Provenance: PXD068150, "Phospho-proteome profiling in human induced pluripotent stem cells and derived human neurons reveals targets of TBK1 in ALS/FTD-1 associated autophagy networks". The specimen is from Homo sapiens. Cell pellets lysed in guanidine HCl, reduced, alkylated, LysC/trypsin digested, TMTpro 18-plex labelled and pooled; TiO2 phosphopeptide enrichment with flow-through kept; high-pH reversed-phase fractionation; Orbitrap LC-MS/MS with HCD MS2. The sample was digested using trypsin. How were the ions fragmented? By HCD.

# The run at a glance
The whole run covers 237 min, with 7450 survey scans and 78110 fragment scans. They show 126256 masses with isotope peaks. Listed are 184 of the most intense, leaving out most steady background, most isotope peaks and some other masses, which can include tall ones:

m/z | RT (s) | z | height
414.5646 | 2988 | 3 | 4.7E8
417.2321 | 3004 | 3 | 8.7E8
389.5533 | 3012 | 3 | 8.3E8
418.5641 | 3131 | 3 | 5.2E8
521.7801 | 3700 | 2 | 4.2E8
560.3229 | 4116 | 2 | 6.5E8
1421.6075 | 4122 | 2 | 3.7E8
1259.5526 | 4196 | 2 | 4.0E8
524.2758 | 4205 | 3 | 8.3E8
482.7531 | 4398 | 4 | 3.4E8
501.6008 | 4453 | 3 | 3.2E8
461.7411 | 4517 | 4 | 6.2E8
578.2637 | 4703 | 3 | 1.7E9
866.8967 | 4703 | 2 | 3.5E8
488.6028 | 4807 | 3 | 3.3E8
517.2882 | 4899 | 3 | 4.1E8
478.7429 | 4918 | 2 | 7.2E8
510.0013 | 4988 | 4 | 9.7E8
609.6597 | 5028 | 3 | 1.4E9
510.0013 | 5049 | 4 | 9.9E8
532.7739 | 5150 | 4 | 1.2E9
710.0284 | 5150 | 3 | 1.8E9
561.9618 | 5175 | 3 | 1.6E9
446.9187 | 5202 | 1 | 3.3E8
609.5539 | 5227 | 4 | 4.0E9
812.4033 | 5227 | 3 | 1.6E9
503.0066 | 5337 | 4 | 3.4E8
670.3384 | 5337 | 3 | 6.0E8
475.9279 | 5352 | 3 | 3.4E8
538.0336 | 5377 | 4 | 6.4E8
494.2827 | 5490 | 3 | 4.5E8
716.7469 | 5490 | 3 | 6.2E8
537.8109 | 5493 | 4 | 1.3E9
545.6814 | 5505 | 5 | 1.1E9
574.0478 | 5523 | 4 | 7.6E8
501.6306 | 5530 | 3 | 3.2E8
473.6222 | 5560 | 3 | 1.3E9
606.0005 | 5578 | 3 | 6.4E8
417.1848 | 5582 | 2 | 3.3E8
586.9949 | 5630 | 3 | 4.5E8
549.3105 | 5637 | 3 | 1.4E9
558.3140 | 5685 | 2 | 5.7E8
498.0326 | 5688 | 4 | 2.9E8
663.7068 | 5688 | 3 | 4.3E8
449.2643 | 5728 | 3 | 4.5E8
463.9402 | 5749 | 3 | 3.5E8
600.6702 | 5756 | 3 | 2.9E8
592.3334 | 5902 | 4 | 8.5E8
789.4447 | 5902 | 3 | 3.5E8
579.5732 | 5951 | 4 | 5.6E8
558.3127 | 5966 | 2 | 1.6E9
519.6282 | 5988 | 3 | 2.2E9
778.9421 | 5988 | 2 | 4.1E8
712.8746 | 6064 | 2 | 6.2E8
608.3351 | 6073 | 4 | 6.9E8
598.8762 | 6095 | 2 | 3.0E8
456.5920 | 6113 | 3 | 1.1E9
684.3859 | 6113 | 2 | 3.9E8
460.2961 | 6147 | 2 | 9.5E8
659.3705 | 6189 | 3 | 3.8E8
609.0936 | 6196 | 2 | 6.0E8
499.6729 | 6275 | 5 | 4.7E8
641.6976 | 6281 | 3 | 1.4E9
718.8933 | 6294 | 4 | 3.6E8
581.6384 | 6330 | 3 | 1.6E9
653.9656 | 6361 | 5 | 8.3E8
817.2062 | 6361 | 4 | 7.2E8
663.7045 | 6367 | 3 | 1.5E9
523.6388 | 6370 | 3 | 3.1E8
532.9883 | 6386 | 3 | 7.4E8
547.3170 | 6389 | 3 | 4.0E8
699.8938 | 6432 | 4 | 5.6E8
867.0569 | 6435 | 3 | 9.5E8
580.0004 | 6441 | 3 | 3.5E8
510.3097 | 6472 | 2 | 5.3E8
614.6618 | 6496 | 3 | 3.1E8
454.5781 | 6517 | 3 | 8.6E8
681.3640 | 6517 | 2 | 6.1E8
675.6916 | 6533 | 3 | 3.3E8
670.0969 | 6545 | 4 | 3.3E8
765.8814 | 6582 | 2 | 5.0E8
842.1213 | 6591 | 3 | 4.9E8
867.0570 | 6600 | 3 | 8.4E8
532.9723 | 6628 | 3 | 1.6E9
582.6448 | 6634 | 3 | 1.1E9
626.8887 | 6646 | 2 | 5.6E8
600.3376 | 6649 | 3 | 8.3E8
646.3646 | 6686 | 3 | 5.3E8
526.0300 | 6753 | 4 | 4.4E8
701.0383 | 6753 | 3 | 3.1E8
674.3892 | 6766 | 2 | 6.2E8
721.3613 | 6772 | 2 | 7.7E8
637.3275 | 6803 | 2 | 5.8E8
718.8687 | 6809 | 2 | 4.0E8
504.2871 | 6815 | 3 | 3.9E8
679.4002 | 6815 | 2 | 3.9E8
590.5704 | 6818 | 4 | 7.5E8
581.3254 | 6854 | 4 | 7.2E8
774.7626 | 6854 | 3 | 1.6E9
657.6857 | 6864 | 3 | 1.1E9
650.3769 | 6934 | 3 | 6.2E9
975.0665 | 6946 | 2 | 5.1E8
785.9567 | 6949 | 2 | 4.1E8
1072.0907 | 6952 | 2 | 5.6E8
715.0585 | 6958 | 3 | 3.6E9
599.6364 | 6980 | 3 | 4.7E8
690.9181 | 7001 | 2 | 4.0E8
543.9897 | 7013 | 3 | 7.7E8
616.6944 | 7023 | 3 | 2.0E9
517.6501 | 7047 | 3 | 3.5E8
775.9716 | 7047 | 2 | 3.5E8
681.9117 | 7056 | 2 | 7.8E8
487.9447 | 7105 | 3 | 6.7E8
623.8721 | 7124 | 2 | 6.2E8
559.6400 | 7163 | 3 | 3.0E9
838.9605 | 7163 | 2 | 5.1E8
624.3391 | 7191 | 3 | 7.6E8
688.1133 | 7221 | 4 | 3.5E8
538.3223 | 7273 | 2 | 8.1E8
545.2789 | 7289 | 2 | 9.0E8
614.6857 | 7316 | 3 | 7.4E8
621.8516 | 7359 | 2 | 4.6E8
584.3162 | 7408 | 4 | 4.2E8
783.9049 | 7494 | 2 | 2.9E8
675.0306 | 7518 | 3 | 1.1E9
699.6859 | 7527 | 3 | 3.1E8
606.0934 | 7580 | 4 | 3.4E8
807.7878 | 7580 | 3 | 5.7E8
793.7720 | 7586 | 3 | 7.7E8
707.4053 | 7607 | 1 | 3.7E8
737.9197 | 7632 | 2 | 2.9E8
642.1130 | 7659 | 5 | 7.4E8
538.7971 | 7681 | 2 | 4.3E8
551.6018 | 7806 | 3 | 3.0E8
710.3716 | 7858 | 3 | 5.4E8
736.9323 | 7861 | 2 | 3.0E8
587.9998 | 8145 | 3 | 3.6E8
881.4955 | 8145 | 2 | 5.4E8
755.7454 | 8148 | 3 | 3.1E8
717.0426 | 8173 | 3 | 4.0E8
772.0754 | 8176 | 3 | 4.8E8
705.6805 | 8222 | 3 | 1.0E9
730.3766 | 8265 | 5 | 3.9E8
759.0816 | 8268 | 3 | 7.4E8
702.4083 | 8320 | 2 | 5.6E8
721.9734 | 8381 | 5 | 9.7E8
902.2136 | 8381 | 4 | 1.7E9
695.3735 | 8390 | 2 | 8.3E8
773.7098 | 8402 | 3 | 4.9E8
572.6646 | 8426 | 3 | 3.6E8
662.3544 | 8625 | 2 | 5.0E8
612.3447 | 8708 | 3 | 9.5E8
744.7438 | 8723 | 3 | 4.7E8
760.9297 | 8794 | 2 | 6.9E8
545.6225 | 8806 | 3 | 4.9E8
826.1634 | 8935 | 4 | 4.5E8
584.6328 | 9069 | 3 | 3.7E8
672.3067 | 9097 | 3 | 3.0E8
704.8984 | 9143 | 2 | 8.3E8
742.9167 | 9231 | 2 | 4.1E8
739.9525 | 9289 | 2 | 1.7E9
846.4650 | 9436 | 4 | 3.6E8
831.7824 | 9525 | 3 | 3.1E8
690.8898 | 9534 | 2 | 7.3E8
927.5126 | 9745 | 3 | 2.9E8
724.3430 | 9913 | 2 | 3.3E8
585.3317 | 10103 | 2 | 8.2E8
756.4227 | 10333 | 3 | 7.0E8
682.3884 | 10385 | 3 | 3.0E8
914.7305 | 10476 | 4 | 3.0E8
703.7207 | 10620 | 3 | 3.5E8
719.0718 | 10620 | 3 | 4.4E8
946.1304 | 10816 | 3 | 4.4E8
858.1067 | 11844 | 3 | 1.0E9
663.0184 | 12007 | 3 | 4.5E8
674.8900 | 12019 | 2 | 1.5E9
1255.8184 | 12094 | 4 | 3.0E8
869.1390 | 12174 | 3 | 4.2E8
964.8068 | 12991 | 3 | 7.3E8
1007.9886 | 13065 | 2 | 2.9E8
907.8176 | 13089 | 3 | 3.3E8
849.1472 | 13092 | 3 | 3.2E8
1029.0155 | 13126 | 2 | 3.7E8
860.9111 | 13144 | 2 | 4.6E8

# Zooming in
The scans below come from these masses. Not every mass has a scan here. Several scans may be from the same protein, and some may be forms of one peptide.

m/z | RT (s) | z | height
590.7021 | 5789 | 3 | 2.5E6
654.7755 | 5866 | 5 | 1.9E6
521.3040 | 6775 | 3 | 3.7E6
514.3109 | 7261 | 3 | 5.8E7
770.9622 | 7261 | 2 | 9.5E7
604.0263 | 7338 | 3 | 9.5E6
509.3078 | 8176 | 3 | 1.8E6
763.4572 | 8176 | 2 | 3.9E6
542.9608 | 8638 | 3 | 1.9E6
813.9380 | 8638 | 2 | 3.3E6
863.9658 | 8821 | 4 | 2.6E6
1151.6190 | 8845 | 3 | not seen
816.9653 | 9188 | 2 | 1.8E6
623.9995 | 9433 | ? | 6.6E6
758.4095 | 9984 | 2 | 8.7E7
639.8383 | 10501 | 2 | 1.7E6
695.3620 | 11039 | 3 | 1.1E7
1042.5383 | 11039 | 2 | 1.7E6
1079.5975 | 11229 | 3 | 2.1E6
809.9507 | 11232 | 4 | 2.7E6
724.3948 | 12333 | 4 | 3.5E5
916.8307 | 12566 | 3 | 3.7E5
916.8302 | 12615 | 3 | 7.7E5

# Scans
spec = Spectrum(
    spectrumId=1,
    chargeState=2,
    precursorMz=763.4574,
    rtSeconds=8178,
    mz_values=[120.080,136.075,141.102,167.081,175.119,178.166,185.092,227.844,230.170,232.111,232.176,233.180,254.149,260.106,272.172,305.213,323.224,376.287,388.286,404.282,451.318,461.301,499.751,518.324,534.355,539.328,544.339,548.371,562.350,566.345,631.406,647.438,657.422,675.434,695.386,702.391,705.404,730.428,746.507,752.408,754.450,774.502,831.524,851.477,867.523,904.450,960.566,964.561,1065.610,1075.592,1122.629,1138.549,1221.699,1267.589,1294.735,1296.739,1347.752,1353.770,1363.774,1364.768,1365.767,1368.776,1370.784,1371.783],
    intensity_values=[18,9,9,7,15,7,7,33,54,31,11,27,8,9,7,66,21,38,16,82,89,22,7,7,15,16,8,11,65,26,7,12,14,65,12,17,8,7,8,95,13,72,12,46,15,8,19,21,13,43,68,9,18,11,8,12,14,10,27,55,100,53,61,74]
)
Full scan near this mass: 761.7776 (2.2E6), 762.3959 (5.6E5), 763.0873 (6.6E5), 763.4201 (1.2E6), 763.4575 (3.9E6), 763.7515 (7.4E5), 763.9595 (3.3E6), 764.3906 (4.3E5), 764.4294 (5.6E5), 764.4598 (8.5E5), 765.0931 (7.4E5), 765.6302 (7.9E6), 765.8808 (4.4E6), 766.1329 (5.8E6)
Likeliest peptide: [+304.2071]-VGTLVGEDK[+304.2071] [high]
Fragment assignments: y4 at 752.408, y1 at 451.318, b1 at 404.282, b5 at 774.502, y8 at 1122.629, intact tag at 305.213, b3 at 562.350, b4 at 675.434, y5 at 851.477, b8 at 1075.592, a1 at 376.287, y2 at 566.345, b2 at 461.301, y6 at 964.561, b7 at 960.566, a3 at 534.355, b4-H2O at 657.422, precursor-H2O 2+ at 754.450, y7 at 1065.610, b6 at 831.524, y3 at 695.386, a4 at 647.438, a5 at 746.507, b3-H2O at 544.339

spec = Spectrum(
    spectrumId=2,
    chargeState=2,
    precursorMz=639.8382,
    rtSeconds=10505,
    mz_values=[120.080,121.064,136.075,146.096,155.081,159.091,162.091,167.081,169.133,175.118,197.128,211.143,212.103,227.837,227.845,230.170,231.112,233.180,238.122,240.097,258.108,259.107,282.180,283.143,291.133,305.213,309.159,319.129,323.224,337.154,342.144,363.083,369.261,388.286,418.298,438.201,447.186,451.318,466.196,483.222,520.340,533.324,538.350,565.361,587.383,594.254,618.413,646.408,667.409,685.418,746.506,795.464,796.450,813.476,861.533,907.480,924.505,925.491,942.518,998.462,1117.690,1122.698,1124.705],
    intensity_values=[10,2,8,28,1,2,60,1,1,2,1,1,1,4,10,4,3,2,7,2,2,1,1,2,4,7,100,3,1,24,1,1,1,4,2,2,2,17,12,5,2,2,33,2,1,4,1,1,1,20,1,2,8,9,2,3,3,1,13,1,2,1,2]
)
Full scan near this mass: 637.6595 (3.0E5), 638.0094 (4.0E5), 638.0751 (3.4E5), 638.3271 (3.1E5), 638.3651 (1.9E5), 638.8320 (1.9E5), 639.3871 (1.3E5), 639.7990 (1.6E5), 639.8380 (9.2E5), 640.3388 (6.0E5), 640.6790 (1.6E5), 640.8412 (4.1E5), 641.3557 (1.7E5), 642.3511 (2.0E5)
Likeliest peptide: [+42.0106]-M[+15.9949]GLSFFSK[+304.2071] [low]
Fragment assignments: y2 at 538.350, y3 at 685.418, y1 at 451.318, immonium F at 120.080, intact tag at 305.213, b5 at 594.254, b4 at 447.186, y2-H2O at 520.340, b3-H2O at 342.144, y3-H2O at 667.409

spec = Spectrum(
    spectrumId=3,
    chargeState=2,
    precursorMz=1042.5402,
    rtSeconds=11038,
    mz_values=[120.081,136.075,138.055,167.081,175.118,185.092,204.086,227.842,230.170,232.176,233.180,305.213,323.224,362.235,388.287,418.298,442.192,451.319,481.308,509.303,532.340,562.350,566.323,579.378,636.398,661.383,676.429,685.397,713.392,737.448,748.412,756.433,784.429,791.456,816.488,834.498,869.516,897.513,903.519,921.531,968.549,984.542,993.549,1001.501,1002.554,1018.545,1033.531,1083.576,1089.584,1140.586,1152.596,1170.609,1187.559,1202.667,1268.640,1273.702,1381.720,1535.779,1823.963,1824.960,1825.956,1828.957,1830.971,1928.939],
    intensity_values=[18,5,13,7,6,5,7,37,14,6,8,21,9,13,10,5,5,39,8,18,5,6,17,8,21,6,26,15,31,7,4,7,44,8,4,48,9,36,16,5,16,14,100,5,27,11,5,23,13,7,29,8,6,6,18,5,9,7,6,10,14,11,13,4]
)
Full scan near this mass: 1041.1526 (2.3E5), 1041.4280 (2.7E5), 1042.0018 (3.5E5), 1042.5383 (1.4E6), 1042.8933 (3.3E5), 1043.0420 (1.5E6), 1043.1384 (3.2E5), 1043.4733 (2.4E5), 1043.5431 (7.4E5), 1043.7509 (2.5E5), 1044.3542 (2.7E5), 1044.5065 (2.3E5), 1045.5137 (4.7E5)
Likeliest peptide: [+304.2071]-GFGFAIADS[+79.9663]PTGQK[+304.2071] [high]
Fragment assignments: precursor-H3PO4 2+ at 993.549, y5 at 834.498, b5 at 784.429, y1 at 451.319, b6 at 897.513, b4 at 713.392, b9-H3PO4 at 1152.596, b8 at 1083.576, intact tag at 305.213, y3 at 636.398, immonium F at 120.081, b2 at 509.303, b3 at 566.323, y6-H3PO4 at 903.519, b7 at 968.549, a4 at 685.397, b1 at 362.235, y8-H3PO4 at 1089.584, y7-H3PO4 at 1018.545, a6 at 869.516, a2 at 481.308, y2 at 579.378, y4 at 737.448, a5 at 756.433, b13-H3PO4 at 1535.779, y2-NH3 at 562.350, y9-H3PO4 at 1202.667, y8 at 1187.559, y10-H3PO4 at 1273.702, y6 at 1001.501, precursor-H2O 2+ at 1033.531, y5-H2O at 816.488

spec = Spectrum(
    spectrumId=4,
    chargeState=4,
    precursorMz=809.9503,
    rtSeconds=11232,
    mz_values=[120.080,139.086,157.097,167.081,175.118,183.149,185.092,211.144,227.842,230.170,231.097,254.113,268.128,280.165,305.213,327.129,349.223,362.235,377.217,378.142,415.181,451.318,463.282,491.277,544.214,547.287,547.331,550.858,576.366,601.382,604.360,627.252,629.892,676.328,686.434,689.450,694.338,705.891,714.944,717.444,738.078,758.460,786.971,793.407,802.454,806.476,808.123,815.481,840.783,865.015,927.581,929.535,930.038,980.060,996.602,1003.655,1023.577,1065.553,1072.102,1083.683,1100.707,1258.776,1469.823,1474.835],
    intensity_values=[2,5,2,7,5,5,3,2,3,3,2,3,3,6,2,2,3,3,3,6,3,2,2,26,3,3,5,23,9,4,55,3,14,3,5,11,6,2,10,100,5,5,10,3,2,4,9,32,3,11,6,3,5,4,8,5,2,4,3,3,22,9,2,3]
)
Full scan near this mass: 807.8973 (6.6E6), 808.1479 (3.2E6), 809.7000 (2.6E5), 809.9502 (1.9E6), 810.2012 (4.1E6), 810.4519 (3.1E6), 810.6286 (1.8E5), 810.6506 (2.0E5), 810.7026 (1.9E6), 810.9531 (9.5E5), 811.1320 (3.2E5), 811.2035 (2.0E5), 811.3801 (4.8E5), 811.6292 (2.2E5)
Likeliest peptide: [+304.2071]-GELIPIS[+79.9663]PSTEVGGSGIGTPPSVLK[+304.2071]R [high]
Fragment assignments: b4 at 717.444, b3 at 604.360, y14 2+ at 815.481, b2 at 491.277, y7 2+ at 550.858, y7 at 1100.707, y9 2+ at 629.892, y15 2+ at 865.015, a4 at 689.450, y11 2+ at 714.944, y13 2+ at 786.971, a3 at 576.366, y9 at 1258.776, b7-H3PO4 at 996.602, int. PS-H2O at 167.081, int. PIS[+79.9663] at 378.142, b6 at 927.581, y12 2+ at 758.460, int. IP-CO at 183.149, y1 at 175.118, y10 2+ at 686.434, y6 at 1003.655, y16 2+ isotope at 930.038, y8 2+ at 601.382, y14-H2O 2+ at 806.476, y17 2+ at 980.060, y22 3+ at 840.783, y16 2+ at 929.535, y19 2+ at 1072.102, y7-NH3 at 1083.683, int. PSTE at 415.181, b1 at 362.235, int. PS at 185.092, int. TE at 231.097, int. IP at 211.144, a2 at 463.282, intact tag at 305.213, y18 2+ at 1023.577, int. VG at 157.097

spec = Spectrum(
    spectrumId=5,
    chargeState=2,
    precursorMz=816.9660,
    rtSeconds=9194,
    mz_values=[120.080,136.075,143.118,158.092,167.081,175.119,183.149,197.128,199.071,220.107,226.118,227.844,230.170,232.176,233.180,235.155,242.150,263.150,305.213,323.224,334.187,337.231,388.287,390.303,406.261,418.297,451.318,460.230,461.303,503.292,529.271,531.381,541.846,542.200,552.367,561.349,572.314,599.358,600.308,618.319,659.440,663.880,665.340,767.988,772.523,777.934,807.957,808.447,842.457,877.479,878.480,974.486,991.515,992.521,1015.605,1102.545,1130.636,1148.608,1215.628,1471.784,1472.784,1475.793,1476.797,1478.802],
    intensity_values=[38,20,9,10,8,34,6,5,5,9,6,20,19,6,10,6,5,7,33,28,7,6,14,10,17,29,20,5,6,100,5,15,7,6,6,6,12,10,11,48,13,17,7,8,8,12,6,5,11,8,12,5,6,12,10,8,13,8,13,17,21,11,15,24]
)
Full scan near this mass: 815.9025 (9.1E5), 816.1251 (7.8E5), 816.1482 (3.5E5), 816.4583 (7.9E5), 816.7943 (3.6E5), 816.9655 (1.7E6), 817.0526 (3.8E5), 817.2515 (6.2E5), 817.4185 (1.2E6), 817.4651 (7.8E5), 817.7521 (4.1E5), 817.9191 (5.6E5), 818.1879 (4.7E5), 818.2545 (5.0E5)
Likeliest peptide: [+304.2071]-ILQQLDS[+79.9663]K[+304.2071] [high]
Fragment assignments: y2 at 618.319, intact tag at 305.213, b1 at 418.297, y1 at 451.318, b2 at 531.381, y7 at 1215.628, b3 at 659.440, y2-H2O at 600.308, a1 at 390.303, b6 at 1015.605, y6 at 1102.545, precursor-H2O 2+ at 807.957, y5 at 974.486, precursor-NH3 2+ at 808.447

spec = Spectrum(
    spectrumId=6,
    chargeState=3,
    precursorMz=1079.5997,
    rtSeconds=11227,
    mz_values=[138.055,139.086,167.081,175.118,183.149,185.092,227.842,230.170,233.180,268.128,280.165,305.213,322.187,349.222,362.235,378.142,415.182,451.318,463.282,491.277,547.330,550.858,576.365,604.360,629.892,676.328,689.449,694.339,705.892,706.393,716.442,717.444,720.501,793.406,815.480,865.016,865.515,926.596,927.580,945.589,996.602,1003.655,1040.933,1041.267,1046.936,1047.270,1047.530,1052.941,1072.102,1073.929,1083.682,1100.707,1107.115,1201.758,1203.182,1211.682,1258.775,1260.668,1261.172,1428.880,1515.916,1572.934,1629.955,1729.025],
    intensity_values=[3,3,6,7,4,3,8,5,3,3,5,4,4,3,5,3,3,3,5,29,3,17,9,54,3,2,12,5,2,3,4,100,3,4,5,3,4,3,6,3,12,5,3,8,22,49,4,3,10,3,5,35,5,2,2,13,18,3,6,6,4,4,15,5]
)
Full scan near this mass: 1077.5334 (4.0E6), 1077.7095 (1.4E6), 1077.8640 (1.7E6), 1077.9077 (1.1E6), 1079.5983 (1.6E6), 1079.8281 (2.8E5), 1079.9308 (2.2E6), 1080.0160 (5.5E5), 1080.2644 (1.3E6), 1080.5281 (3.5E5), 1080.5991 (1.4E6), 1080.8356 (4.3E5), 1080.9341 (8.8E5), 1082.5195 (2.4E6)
Same neutral mass as scan 4, in a different charge state and at about the same time. Shared peaks include scan 4's y6, y7, y7 2+, y9, y9 2+, y14 2+, y15 2+ and y19 2+.
Likeliest peptide: [+304.2071]-GELIPIS[+79.9663]PSTEVGGSGIGTPPSVLK[+304.2071]R [high]
Fragment assignments: b4 at 717.444, b3 at 604.360, precursor-H3PO4 3+ isotope at 1047.270, y7 at 1100.707, b2 at 491.277, precursor-H3PO4 3+ at 1046.936, y9 at 1258.775, y7 2+ at 550.858, y14 at 1629.955, y22-H3PO4 2+ at 1211.682, b7-H3PO4 at 996.602, a4 at 689.449, y19 2+ at 1072.102, a3 at 576.365, y1 at 175.118, int. PS-H2O at 167.081, y22 2+ isotope at 1261.172, y11 at 1428.880, b6 at 927.580, y6 at 1003.655, a2 at 463.282, y7-NH3 at 1083.682, y15 at 1729.025, y14 2+ at 815.480, b1 at 362.235, y13 at 1572.934, intact tag at 305.213, y15 2+ isotope at 865.515, y12 at 1515.916, y9 2+ at 629.892, int. PSTE at 415.182, y22 2+ at 1260.668, y15 2+ at 865.016, int. PIS[+79.9663] at 378.142, y3 at 720.501, int. PS at 185.092, int. PPSVLK[+304.2071] at 926.596, y8 at 1201.758

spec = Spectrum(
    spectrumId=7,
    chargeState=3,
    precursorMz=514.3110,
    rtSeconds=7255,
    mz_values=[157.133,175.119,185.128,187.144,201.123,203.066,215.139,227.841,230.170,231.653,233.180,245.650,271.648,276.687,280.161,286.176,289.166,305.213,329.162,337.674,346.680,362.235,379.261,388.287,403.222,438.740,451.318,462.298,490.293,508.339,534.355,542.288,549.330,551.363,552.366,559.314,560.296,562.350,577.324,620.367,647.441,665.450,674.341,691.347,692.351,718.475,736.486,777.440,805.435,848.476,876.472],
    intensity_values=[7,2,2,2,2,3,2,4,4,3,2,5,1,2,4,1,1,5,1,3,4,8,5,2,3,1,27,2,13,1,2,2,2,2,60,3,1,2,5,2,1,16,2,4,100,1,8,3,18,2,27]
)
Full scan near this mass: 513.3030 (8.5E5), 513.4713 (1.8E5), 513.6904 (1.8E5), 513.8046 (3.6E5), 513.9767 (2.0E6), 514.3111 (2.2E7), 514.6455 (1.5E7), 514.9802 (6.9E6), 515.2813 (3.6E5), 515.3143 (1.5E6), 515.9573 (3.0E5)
Likeliest peptide: [+304.2071]-GQSDIAITK[+304.2071] [high]
Fragment assignments: b4 at 692.351, y2 at 552.366, b6 at 876.472, y1 at 451.318, b5 at 805.435, y3 at 665.450, b2 at 490.293, b1 at 362.235, y4 at 736.486, int. IA-CO at 157.133, b3 at 577.324, intact tag at 305.213, int. SD at 203.066, b3-H2O at 559.314, a5 at 777.440, a2 at 462.298, int. IA at 185.128, b4-H2O at 674.341, int. IT-CO at 187.144, y2-H2O at 534.355, a6 at 848.476, int. IT at 215.139, y2 2+ at 276.687, a3 at 549.330, y3-H2O at 647.441, b3-NH3 at 560.296, int. AIT at 286.176, y4-H2O at 718.475

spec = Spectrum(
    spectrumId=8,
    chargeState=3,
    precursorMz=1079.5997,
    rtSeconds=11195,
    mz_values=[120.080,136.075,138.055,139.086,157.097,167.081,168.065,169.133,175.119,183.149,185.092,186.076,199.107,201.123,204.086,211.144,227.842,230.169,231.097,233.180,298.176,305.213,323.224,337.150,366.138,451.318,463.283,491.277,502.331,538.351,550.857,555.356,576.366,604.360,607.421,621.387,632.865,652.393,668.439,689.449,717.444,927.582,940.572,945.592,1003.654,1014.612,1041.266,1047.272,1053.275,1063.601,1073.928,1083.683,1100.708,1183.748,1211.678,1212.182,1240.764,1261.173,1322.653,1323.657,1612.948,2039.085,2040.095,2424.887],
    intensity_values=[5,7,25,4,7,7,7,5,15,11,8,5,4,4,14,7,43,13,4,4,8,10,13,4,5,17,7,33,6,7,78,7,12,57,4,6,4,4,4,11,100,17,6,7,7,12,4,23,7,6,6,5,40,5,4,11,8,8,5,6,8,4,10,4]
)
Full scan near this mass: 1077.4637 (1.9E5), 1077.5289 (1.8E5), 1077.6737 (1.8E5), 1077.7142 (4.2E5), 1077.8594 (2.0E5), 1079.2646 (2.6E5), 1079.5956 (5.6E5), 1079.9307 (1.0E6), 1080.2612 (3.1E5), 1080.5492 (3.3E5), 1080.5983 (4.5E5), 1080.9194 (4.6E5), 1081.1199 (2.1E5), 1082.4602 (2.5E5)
Same precursor as scan 6. A modification may sit on another residue here, which would move the fragments between the two sites. The peaks in common include that scan's b2, b3, b4, b6, y1, y6, y7 and y7 2+.
Likeliest peptide: [+304.2071]-GELIPISPSTEVGGSGIGT[+79.9663]PPSVLK[+304.2071]R [fairly high]
Fragment assignments: b4 at 717.444, y7 2+ at 550.857, b3 at 604.360, y7 at 1100.708, b2 at 491.277, b6 at 927.582, y1 at 175.119, b7 at 1014.612, a3 at 576.366, int. IP-CO at 183.149, a4 at 689.449, intact tag at 305.213, int. PIS at 298.176, int. SP at 185.092, y9-H3PO4 at 1240.764, a2 at 463.283, int. VG at 157.097, int. IP at 211.144, int. SP-H2O at 167.081, y6 at 1003.654, precursor-NH3 3+ at 1073.928, y6 2+ at 502.331, y8-H3PO4 at 1183.748, y7-NH3 at 1083.683, int. IS at 201.123, int. TE at 231.097, y2 at 607.421, y17 at 2039.085, y22-H3PO4 2+ at 1211.678

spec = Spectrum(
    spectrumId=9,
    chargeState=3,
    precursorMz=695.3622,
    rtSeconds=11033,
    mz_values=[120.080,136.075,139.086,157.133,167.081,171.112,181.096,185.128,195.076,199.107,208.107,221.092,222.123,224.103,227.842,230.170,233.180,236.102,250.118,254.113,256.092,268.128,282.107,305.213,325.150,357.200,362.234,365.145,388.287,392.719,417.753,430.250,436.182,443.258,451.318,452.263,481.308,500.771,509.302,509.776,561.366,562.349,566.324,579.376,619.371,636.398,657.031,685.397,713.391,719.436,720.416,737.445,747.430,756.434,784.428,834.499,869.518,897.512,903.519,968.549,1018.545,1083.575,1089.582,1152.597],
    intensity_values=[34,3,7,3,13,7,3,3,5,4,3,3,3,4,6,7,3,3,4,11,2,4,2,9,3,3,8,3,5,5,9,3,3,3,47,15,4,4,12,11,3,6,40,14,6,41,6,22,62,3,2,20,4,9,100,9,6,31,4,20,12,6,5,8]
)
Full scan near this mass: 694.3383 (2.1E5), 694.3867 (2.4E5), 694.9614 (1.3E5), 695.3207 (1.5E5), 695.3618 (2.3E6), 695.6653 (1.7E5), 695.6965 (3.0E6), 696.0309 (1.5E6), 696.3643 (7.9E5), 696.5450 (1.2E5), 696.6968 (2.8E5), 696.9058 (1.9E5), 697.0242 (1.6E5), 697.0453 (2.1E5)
Same neutral mass as scan 3, in a different charge state and at about the same time. The peaks in common include that scan's b6, b7, b8, y1, y2, y3, y4 and y5.
Likeliest peptide: [+304.2071]-GFGFAIADS[+79.9663]PTGQK[+304.2071] [high]
Fragment assignments: b5 at 784.428, b4 at 713.391, y1 at 451.318, y3 at 636.398, b3 at 566.324, immonium F at 120.080, b6 at 897.512, a4 at 685.397, y4 at 737.445, b7 at 968.549, y6-H3PO4 2+ at 452.263, y2 at 579.376, y7-H3PO4 at 1018.545, b2 at 509.302, y7-H3PO4 2+ at 509.776, a5 at 756.434, intact tag at 305.213, y5 at 834.499, y5 2+ at 417.753, b9-H3PO4 at 1152.597, b1 at 362.234, int. PT-CO at 171.112, a6 at 869.518, y3-NH3 at 619.371, y2-NH3 at 562.349, b8 at 1083.575, y8-H3PO4 at 1089.582, y6-H3PO4 at 903.519, a2 at 481.308, int. PT at 199.107, int. AI-CO at 157.133, int. PT-H2O at 181.096, y4-H2O at 719.436, int. AI at 185.128, y2-H2O at 561.366, y4-NH3 at 720.416

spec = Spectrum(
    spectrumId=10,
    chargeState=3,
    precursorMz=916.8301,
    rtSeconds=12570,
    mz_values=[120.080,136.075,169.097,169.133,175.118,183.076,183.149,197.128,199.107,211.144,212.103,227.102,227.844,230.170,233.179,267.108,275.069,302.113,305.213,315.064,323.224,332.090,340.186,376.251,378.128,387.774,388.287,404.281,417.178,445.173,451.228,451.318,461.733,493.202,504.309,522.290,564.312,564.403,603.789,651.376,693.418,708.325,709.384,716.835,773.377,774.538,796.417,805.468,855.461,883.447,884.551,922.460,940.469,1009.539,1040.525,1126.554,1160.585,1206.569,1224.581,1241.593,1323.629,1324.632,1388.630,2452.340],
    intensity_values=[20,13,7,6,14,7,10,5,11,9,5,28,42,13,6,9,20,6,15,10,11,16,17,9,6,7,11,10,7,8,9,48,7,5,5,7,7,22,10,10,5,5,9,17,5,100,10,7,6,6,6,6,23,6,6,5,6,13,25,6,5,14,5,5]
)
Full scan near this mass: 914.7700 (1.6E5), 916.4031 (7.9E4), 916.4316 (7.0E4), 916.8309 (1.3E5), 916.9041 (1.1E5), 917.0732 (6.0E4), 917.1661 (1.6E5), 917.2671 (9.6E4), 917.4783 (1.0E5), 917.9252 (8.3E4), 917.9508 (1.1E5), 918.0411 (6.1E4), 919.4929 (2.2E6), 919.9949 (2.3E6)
Likeliest peptide: [+304.2071]-VSM[+15.9949]ASSGSS[+79.9663]QPELVTIPLIK[+304.2071] [low]; or [+304.2071]-VSM[+15.9949]ASSGS[+79.9663]SQPELVTIPLIK[+304.2071] [very low]; or [+304.2071]-VSM[+15.9949]ASSGSSQPELVT[+79.9663]IPLIK[+304.2071] [very low]
The peaks do not settle the modification site.
Fragment assignments (first sequence): y4 at 774.538, y1 at 451.318, b10-H3PO4 at 1224.581, b7 at 940.469, y2 at 564.403, int. PEL at 340.186, intact tag at 305.213, b1 at 404.281, b5 at 796.417, b4 at 709.384, y4 2+ at 387.774, b7-H2O at 922.460, b6 at 883.447

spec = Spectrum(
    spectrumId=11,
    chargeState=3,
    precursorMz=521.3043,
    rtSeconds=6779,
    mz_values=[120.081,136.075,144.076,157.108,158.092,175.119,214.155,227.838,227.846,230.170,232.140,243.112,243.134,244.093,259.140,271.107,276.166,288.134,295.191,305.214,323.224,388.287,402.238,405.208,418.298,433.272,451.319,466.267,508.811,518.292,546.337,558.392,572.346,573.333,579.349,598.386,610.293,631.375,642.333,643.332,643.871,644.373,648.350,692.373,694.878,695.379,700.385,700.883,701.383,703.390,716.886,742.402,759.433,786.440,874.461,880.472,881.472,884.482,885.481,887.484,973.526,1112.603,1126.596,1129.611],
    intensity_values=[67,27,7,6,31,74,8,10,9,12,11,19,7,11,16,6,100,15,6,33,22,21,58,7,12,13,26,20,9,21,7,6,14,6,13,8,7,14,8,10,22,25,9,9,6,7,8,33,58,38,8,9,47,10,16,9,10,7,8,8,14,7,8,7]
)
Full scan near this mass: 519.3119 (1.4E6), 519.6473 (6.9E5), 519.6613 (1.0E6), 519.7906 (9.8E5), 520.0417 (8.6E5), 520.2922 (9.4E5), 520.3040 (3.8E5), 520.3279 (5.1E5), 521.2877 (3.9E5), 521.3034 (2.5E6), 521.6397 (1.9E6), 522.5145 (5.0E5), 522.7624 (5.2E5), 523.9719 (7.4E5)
Likeliest peptide: [+304.2071]-QRVDQILETR [high]
Fragment assignments: y2 at 276.166, y1 at 175.119, b4 2+ at 402.238, y6 at 759.433, intact tag at 305.214, y1-NH3 at 158.092, b8 2+ isotope at 644.373, b8 2+ at 643.871, y4 at 518.292, b5 2+ at 466.267, y7 at 874.461, y2-NH3 at 259.140, b2-NH3 at 572.346, y8 at 973.526, y5 at 631.375, b7 2+ at 579.349, b1 at 433.272, int. DQ at 244.093, b4-NH3 at 786.440, y6-NH3 at 742.402, int. LE at 243.134, y9-NH3 at 1112.603, y3 at 405.208, y1-H2O at 157.108, b2 2+ at 295.191

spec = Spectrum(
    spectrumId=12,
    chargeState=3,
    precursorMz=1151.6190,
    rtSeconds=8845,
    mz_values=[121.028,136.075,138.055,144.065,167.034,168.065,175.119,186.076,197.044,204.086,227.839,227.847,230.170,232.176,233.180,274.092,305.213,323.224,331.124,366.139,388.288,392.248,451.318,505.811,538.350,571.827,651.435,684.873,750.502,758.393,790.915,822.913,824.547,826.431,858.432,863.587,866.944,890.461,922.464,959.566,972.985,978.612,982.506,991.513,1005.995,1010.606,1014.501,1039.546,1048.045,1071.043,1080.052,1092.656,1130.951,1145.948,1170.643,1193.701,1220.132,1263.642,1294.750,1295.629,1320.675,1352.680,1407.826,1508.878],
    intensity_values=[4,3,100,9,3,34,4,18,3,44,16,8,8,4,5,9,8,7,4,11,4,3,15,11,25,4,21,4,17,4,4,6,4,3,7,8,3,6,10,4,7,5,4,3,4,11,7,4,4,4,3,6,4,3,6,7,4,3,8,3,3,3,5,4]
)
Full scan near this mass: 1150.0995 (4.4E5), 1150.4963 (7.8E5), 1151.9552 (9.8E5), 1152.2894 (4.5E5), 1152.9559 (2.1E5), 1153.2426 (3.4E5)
Likeliest peptide: [+304.2071]-SK[+304.2071]ADC[+57.0215]PTM[+15.9949]EAQTTLTTNDIVISK[+304.2071] [high]
Fragment assignments: y2 at 538.350, y3 at 651.435, y4 at 750.502, y1 at 451.318, b4 2+ at 505.811, b4 at 1010.606, b11 2+ at 922.464, y9 at 1294.750, intact tag at 305.213, y5 at 863.587, y8 at 1193.701, b12 2+ at 972.985, b10 2+ at 858.432, b13-H2O 2+ at 1014.501, b5 at 1170.643, y7 at 1092.656, b9 2+ at 822.913, y10 at 1407.826, y6 at 978.612, b8 2+ at 758.393, b7 2+ at 684.873, int. TND at 331.124, b14-H2O 2+ at 1071.043, b2 at 824.547, y11 at 1508.878, b14 2+ at 1080.052, b1 at 392.248, b18 2+ at 1295.629, precursor-NH3 3+ at 1145.948

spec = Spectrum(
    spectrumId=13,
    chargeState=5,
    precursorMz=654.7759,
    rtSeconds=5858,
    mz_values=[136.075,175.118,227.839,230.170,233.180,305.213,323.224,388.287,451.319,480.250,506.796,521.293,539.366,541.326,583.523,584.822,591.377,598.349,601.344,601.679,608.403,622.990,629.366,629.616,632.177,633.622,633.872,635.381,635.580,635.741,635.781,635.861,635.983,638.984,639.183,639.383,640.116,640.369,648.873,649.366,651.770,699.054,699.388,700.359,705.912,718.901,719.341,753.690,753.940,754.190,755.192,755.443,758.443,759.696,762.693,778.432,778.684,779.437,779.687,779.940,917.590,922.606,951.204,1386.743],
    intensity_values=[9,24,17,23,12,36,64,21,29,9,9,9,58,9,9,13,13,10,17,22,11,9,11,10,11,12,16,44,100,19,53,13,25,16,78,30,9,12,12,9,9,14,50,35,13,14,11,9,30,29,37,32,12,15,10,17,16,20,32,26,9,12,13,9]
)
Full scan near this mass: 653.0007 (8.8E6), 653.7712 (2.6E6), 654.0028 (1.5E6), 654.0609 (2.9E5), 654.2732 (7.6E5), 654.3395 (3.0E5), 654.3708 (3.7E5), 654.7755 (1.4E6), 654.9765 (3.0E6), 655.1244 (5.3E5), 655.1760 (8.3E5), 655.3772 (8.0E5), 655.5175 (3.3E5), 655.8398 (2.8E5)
Likeliest peptide: [+304.2071]-RLEEAHQAEK[+304.2071]PQS[+79.9663]PPK[+304.2071]K[+304.2071] [low]
Fragment assignments: y4 2+ at 539.366, intact tag at 305.213, y1 at 451.319, b7 2+ at 584.822

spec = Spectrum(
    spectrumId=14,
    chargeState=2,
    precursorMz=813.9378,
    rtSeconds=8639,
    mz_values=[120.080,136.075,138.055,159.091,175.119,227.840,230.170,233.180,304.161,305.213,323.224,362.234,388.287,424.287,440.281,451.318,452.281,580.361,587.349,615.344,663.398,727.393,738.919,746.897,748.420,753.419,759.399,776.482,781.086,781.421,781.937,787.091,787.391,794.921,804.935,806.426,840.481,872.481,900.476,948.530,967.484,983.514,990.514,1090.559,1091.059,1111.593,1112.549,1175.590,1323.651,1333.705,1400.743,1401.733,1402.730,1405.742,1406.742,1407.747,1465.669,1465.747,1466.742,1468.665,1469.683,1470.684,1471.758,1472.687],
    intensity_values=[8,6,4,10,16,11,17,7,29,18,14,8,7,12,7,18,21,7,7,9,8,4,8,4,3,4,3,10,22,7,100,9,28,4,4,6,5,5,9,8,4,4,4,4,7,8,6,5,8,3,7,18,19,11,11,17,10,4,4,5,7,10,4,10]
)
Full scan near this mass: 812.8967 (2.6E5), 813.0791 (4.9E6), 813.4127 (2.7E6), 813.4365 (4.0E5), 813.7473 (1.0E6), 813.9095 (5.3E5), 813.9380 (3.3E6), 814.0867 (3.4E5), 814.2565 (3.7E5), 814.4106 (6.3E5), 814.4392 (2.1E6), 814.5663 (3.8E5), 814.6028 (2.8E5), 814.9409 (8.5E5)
Likeliest peptide: [+304.2071]-FYGDLM[+15.9949]EK[+304.2071] [high]
Fragment assignments: precursor-CH4SO 2+ at 781.937, b4 at 787.391, b1 at 452.281, y1 at 451.318, intact tag at 305.213, a1 at 424.287, y4-CH4SO at 776.482, b5 at 900.476, b2 at 615.344, immonium F at 120.080, y7-CH4SO at 1111.593, y3-CH4SO at 663.398, y6-CH4SO at 948.530, a2 at 587.349, y2 at 580.361, immonium Y at 136.075, b7-CH4SO at 1112.549, y4 at 840.481, a5 at 872.481, y7 at 1175.590, b6-CH4SO at 983.514, precursor-H2O 2+ at 804.935, y3 at 727.393, a4 at 759.399

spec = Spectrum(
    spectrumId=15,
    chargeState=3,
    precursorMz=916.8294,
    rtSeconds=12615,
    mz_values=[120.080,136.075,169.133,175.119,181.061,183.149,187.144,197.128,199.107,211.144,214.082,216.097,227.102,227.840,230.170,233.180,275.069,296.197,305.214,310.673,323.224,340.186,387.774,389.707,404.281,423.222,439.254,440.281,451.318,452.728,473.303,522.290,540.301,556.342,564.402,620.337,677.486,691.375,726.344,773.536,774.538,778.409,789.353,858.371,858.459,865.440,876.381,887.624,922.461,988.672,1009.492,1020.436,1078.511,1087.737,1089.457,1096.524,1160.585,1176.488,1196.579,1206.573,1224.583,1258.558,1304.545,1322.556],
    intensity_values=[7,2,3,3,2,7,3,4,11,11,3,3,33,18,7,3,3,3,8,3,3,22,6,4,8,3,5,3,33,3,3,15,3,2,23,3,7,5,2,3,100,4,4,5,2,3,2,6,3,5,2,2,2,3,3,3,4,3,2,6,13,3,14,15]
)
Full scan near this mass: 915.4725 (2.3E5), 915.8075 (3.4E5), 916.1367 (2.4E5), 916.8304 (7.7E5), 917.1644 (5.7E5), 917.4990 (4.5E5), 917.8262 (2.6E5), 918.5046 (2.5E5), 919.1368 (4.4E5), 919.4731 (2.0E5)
Likeliest peptide: [+304.2071]-VS[+79.9663]M[+15.9949]ASSGSSQPELVTIPLIK[+304.2071] [high]
Fragment assignments: y4 at 774.538, int. PE at 227.102, y1 at 451.318, y2 at 564.402, int. PEL at 340.186, b10 at 1322.556, b10-H2O at 1304.545, b10-H3PO4 at 1224.583, int. PE-CO at 199.107, int. IP at 211.144, intact tag at 305.214, b1 at 404.281, int. IP-CO at 183.149, y3 at 677.486, y4 2+ at 387.774, y5 at 887.624, b4-H3PO4 at 691.375, y6 at 988.672, int. PELV at 439.254, b5-H2O at 858.371, b5-H3PO4 at 778.409, b4 at 789.353, b2-H3PO4 at 473.303, b10-CH4SO at 1258.558, y7 at 1087.737, b9-H3PO4 at 1096.524, b6-H3PO4 at 865.440, b3-H3PO4 at 620.337, int. PELVT at 540.301, int. SQ at 216.097, b9-H2O at 1176.488, b8-H2O at 1089.457, b7-H3PO4 at 922.461, b5 at 876.381, b8-H3PO4 at 1009.492, b7 at 1020.436

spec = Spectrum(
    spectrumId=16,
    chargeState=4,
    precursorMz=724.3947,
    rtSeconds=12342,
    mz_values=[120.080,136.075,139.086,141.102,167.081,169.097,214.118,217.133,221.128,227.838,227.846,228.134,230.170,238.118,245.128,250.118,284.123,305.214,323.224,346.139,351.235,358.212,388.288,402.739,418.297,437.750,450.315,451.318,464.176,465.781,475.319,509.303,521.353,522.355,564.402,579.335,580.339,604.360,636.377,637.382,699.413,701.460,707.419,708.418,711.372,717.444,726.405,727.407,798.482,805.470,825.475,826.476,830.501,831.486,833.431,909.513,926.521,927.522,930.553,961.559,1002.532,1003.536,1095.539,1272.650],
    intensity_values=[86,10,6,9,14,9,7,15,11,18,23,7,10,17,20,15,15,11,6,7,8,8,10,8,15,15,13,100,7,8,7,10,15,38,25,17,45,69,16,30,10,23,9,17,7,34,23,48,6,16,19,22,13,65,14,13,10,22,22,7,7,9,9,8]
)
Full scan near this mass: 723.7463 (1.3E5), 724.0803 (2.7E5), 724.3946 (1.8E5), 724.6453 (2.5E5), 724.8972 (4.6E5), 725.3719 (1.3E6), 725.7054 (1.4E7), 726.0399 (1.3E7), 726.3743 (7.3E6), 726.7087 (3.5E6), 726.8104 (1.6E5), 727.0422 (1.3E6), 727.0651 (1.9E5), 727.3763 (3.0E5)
Likeliest peptide: [+304.2071]-LGEINVIGEPFLNVNC[+47.9847]EHIK[+304.2071] [fairly high]
Fragment assignments: y1 at 451.318, immonium F at 120.080, b3 at 604.360, b5 at 831.486, b4 at 717.444, y2 at 564.402, y3 at 701.460, b6 at 930.553, int. PF at 245.128, int. PF-CO at 217.133, int. GEP at 284.123, b1 at 418.297, y11 2+ at 833.431, y4 at 830.501, intact tag at 305.214, y6 at 1095.539, int. PFL at 358.212, y3 2+ at 351.235, b2 at 475.319, y9 2+ at 711.372, int. IN at 228.134, int. NV at 214.118

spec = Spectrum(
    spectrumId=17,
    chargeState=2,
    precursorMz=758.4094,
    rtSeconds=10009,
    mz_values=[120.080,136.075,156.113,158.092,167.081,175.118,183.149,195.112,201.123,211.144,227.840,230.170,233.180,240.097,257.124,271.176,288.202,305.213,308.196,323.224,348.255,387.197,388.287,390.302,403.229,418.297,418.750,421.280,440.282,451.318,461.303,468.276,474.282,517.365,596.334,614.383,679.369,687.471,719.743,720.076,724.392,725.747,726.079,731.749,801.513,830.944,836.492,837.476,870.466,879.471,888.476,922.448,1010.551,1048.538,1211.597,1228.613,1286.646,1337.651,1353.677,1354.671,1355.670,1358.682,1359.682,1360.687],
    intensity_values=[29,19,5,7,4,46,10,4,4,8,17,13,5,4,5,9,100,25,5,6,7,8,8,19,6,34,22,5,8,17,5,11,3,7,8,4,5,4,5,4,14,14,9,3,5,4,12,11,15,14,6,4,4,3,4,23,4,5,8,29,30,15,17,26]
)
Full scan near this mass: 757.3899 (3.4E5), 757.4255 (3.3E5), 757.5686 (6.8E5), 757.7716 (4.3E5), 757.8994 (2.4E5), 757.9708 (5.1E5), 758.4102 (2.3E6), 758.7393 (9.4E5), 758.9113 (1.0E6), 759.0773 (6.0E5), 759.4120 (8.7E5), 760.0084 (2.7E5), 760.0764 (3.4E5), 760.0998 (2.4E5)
Likeliest peptide: [+304.2071]-YQQLFEDIR [high]
Fragment assignments: y2 at 288.202, y1 at 175.118, immonium F at 120.080, intact tag at 305.213, b7 at 1228.613, immonium Y at 136.075, b3 at 724.392, b4 at 837.476, b1 at 468.276, y2-NH3 at 271.176, b2 at 596.334, a1 at 440.282, y1-NH3 at 158.092, y3 at 403.229, b7-NH3 at 1211.597, y8 at 1048.538

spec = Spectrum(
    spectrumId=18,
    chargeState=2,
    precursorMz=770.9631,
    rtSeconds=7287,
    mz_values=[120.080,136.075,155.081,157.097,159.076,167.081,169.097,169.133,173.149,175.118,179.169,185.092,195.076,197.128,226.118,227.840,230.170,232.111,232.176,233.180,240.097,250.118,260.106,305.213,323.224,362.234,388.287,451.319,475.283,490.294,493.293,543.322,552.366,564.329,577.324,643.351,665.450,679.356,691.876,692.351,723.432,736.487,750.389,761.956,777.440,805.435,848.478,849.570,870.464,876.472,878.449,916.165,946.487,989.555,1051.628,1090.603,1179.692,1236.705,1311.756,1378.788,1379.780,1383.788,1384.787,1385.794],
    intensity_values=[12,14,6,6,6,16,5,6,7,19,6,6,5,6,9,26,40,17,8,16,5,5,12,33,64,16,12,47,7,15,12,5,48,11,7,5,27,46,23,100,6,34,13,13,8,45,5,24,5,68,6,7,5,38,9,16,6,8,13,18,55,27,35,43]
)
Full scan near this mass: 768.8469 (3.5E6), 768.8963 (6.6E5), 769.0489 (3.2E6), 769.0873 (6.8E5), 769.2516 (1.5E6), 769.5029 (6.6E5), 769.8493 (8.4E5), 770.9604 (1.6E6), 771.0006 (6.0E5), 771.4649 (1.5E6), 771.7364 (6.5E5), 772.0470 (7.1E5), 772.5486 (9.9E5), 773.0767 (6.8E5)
The same neutral mass as scan 7, at another charge. The peaks in common include that scan's b3, b4, b5, b6, y1, y2, y3 and y4.
Likeliest peptide: [+304.2071]-GQSDIAITK[+304.2071] [high]
Fragment assignments: b4 at 692.351, b6 at 876.472, y2 at 552.366, y1 at 451.319, b5 at 805.435, b7 at 989.555, y4 at 736.487, intact tag at 305.213, y3 at 665.450, y5 at 849.570, b8 at 1090.603, b1 at 362.234, b2 at 490.294, precursor-H2O 2+ at 761.956, y7 at 1051.628, a5 at 777.440, b3 at 577.324, y8 at 1179.692, a6 at 848.478

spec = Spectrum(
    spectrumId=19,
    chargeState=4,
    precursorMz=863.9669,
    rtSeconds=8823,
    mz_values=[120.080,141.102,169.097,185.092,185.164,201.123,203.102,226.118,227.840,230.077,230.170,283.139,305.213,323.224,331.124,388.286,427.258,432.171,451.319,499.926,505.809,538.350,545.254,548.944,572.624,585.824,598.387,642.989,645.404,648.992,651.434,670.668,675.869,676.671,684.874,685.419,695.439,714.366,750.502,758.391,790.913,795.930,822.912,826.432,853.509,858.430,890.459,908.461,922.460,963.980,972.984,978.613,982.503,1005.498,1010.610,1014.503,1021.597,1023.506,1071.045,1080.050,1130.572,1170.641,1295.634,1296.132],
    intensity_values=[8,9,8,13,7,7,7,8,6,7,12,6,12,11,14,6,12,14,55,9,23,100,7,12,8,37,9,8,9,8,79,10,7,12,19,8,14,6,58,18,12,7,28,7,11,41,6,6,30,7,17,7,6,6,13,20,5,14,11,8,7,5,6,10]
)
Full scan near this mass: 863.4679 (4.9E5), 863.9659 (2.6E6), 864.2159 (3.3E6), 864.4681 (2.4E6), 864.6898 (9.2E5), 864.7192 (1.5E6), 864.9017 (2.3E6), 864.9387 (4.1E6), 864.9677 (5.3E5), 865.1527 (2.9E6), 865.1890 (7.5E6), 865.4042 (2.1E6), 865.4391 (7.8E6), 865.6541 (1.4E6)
The same neutral mass as scan 12, in a different charge state and at about the same time. Recurring here: that scan's b12 2+, b14 2+, b18 2+, y1, y2, y3, y4 and y6.
Likeliest peptide: [+304.2071]-SK[+304.2071]ADC[+57.0215]PTM[+15.9949]EAQTTLTTNDIVISK[+304.2071] [high]
Fragment assignments: y2 at 538.350, y3 at 651.434, y4 at 750.502, y1 at 451.319, b10 2+ at 858.430, b5 2+ at 585.824, b11 2+ at 922.460, b9 2+ at 822.912, b4 2+ at 505.809, b13-H2O 2+ at 1014.503, b7 2+ at 684.874, b8 2+ at 758.391, b12 2+ at 972.984, int. TND at 331.124, int. TTND at 432.171, b13 2+ at 1023.506, b4 at 1010.610, int. TT-H2O at 185.092, intact tag at 305.213, b14-H2O 2+ at 1071.045, b18 2+ isotope at 1296.132, b14 2+ at 1080.050, b7-H2O 2+ at 675.869, int. ND at 230.077, int. TT at 203.102, b15 2+ at 1130.572, int. IS at 201.123, b12-H2O 2+ at 963.980, y6 at 978.613, b18 2+ at 1295.634, b5 at 1170.641

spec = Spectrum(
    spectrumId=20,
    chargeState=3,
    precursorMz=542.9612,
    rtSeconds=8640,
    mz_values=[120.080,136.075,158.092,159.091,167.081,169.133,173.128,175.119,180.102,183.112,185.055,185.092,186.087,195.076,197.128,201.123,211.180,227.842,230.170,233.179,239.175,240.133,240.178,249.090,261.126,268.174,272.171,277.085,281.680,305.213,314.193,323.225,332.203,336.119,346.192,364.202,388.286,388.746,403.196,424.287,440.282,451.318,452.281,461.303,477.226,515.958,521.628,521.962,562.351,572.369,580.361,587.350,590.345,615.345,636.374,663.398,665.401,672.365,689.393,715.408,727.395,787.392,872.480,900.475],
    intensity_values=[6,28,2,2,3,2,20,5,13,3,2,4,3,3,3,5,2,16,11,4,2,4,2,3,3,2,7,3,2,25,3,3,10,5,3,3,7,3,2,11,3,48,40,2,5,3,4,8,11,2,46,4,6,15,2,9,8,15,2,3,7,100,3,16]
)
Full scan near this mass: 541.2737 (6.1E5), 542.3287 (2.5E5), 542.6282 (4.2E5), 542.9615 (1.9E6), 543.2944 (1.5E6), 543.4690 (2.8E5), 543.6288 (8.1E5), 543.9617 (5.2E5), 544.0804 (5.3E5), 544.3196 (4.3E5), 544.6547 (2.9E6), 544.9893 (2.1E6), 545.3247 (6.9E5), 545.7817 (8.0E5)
The same neutral mass as scan 14, in a different charge state and at about the same time. The peaks in common include that scan's b1, b2, b4, b5, y1, y2 and y3.
Likeliest peptide: [+304.2071]-FYGDLM[+15.9949]EK[+304.2071] [high]
Fragment assignments: b4 at 787.392, y1 at 451.318, y2 at 580.361, b1 at 452.281, immonium Y at 136.075, intact tag at 305.213, b5 at 900.475, b2 at 615.345, b3 at 672.365, a1 at 424.287, y2-H2O at 562.351, y3-CH4SO 2+ at 332.203, y3-CH4SO at 663.398, y3 at 727.395, immonium F at 120.080, int. YGD at 336.119, a2 at 587.350, precursor-CH4SO 3+ at 521.628, int. M[+15.9949]E at 277.085, y3 2+ at 364.202, a5 at 872.480, int. LM[+15.9949] at 261.126, int. M[+15.9949]E-CO at 249.090, y2-H2O 2+ at 281.680

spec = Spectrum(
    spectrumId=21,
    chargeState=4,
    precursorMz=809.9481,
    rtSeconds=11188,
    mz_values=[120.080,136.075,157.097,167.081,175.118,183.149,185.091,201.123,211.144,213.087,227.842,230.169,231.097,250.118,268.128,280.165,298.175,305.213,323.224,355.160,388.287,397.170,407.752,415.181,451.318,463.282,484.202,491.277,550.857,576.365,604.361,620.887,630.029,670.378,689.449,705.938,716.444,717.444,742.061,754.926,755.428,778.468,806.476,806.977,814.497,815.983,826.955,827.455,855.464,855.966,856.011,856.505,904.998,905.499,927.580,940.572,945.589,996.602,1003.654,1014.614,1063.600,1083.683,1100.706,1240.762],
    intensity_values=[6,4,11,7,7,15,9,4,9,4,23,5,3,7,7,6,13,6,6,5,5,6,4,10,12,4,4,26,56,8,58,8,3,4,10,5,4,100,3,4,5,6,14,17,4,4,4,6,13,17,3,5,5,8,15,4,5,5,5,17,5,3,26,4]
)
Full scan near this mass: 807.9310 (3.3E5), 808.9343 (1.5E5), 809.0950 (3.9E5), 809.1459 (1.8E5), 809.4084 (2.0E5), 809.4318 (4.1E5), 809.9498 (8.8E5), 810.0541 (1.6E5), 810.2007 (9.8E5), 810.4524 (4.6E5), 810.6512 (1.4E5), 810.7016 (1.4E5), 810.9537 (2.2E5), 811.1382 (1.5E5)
The same precursor as scan 4. A modification may sit on another residue here, which would move the fragments between the two sites. Shared peaks include that scan's b2, b3, b4, b6, y1, y6, y7 and y7 2+.
Likeliest peptide: [+304.2071]-GELIPISPSTEVGGSGIGT[+79.9663]PPSVLK[+304.2071]R [high]
Fragment assignments: b4 at 717.444, b3 at 604.361, y7 2+ at 550.857, y7 at 1100.706, b2 at 491.277, y14-H3PO4 2+ isotope at 806.977, b7 at 1014.614, y14 2+ isotope at 855.966, int. IP-CO at 183.149, b6 at 927.580, y14-H3PO4 2+ at 806.476, int. PIS at 298.175, y14 2+ at 855.464, int. VG at 157.097, a4 at 689.449, int. PSTE at 415.181, int. IP at 211.144, int. SP at 185.091, a3 at 576.365, y9-H3PO4 2+ at 620.887, y15 2+ isotope at 905.499, y1 at 175.118, int. SP-H2O at 167.081, intact tag at 305.213, int. PIS-H2O at 280.165, y13 2+ isotope at 827.455, y11-H3PO4 2+ at 705.938, y15-H3PO4 2+ isotope at 856.505, b7-H2O at 996.602, y15 2+ at 904.998, y6 at 1003.654, y11 2+ isotope at 755.428, int. IS at 201.123, y11 2+ at 754.926, y13 2+ at 826.955, y9-H3PO4 at 1240.762, b5 at 814.497, int. TE-H2O at 213.087, a2 at 463.282, y7-NH3 at 1083.683, int. TE at 231.097, y15-H3PO4 2+ at 856.011

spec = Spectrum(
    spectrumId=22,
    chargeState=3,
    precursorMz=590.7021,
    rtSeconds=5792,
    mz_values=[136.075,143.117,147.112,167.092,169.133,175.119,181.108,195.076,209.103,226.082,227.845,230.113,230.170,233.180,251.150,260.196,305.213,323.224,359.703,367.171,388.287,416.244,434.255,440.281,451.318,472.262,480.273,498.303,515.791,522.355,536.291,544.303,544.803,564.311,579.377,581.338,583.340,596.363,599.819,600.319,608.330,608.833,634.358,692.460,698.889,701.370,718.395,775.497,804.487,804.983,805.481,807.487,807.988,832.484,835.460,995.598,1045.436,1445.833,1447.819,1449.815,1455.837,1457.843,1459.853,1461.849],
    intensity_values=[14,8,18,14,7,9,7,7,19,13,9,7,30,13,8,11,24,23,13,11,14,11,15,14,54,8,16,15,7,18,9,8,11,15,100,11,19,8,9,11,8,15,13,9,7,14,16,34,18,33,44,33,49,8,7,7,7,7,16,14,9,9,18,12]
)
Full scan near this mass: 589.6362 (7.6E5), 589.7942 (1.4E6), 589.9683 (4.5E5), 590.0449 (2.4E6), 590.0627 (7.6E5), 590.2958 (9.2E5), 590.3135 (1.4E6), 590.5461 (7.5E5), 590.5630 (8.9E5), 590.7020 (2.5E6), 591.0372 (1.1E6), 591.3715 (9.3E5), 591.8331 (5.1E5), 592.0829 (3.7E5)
Likeliest peptide: [+304.2071]-EK[+304.2071]EPVQK[+304.2071] [fairly high]
Fragment assignments: y2 at 579.377, y1 at 451.318, y4 at 775.497, intact tag at 305.213, b3 2+ at 498.303, b1 at 434.255, b5 2+ at 596.363, b3 at 995.598

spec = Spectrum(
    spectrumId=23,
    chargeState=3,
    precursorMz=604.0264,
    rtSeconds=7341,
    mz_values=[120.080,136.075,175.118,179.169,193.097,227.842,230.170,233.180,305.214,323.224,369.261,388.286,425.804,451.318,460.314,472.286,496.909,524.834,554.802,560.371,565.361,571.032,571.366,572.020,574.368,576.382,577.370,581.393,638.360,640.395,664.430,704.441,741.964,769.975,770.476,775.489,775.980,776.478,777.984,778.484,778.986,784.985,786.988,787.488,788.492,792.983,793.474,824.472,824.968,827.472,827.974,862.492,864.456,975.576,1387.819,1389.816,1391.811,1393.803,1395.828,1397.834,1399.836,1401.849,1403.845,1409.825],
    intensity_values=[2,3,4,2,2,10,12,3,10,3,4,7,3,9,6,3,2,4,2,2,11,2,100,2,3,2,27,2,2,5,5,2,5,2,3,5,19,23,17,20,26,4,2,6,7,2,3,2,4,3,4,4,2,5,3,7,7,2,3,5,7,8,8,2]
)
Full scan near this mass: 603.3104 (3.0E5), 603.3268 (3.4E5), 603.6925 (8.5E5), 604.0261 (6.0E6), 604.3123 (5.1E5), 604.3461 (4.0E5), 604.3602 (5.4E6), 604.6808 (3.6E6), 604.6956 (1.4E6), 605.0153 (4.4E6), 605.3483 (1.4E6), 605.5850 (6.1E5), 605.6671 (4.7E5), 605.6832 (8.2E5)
Likeliest peptide: [+304.2071]-K[+304.2071]LS[+79.9663]EVNK[+304.2071] [fairly high]
Fragment assignments: precursor-H3PO4 3+ at 571.366, y2 at 565.361, intact tag at 305.214, y1 at 451.318, b3-H3PO4 2+ at 460.314, y6-H3PO4 at 975.576, y3 at 664.430, b1 2+ at 369.261, y5-H3PO4 at 862.492, b4-H3PO4 2+ at 524.834, b2 2+ at 425.804, b5-H3PO4 2+ at 574.368, y4 at 793.474

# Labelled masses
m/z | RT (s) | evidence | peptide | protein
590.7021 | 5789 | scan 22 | [+304.2071]-EK[+304.2071]EPVQK[+304.2071] | JARID2
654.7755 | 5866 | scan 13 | [+304.2071]-RLEEAHQAEK[+304.2071]PQS[+79.9663]PPK[+304.2071]K[+304.2071] (uncertain) | JARID2, if the peptide is right
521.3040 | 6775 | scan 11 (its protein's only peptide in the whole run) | [+304.2071]-QRVDQILETR | ITGA7 (rests on one peptide)
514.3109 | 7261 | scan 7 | [+304.2071]-GQSDIAITK[+304.2071] | MCM4
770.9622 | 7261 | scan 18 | [+304.2071]-GQSDIAITK[+304.2071] | MCM4
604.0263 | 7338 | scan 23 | [+304.2071]-K[+304.2071]LS[+79.9663]EVNK[+304.2071] | NFATC2IP
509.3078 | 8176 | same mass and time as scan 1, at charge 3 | [+304.2071]-VGTLVGEDK[+304.2071] | NDUFA12
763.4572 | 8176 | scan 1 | [+304.2071]-VGTLVGEDK[+304.2071] | NDUFA12
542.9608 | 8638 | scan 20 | [+304.2071]-FYGDLM[+15.9949]EK[+304.2071] | DDX23
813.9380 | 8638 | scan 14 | [+304.2071]-FYGDLM[+15.9949]EK[+304.2071] | DDX23
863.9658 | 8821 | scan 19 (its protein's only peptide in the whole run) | [+304.2071]-SK[+304.2071]ADC[+57.0215]PTM[+15.9949]EAQTTLTTNDIVISK[+304.2071] | IK (rests on one peptide)
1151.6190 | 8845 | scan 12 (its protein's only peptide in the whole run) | [+304.2071]-SK[+304.2071]ADC[+57.0215]PTM[+15.9949]EAQTTLTTNDIVISK[+304.2071] | IK (rests on one peptide)
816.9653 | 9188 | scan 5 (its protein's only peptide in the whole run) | [+304.2071]-ILQQLDS[+79.9663]K[+304.2071] | PTPRB (rests on one peptide)
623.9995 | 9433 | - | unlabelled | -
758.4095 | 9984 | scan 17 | [+304.2071]-YQQLFEDIR | MCM4
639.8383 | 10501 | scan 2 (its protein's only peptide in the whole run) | [+42.0106]-M[+15.9949]GLSFFSK[+304.2071] (only a guess) | PPP2R2C, if the peptide is right (rests on one peptide)
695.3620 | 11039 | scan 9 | [+304.2071]-GFGFAIADS[+79.9663]PTGQK[+304.2071] | MAGI3
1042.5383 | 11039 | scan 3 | [+304.2071]-GFGFAIADS[+79.9663]PTGQK[+304.2071] | MAGI3
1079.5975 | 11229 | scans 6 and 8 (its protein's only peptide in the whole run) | [+304.2071]-GELIPIS[+79.9663]PSTEVGGSGIGTPPSVLK[+304.2071]R | MYBL2 (rests on one peptide)
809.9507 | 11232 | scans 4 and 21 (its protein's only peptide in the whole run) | [+304.2071]-GELIPIS[+79.9663]PSTEVGGSGIGTPPSVLK[+304.2071]R | MYBL2 (rests on one peptide)
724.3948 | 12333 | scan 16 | [+304.2071]-LGEINVIGEPFLNVNC[+47.9847]EHIK[+304.2071] | MCM4
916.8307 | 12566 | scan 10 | [+304.2071]-VSM[+15.9949]ASSGSS[+79.9663]QPELVTIPLIK[+304.2071] (site uncertain) | MAGI3
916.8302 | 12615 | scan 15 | [+304.2071]-VS[+79.9663]M[+15.9949]ASSGSSQPELVTIPLIK[+304.2071] | MAGI3

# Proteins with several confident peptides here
- Scans 3, 9, 10 and 15: 2 peptides of Membrane-associated guanylate kinase, WW and PDZ domain-containing protein 3 (MAGI3, Q5TCQ9). These scans cover residues 564-583 and 587-600 of its 1481 residues.
- Scans 7, 16, 17 and 18: 3 peptides of DNA replication licensing factor MCM4 (MCM4, P33991). These scans cover residues 197-216 and 820-837 of its 863 residues.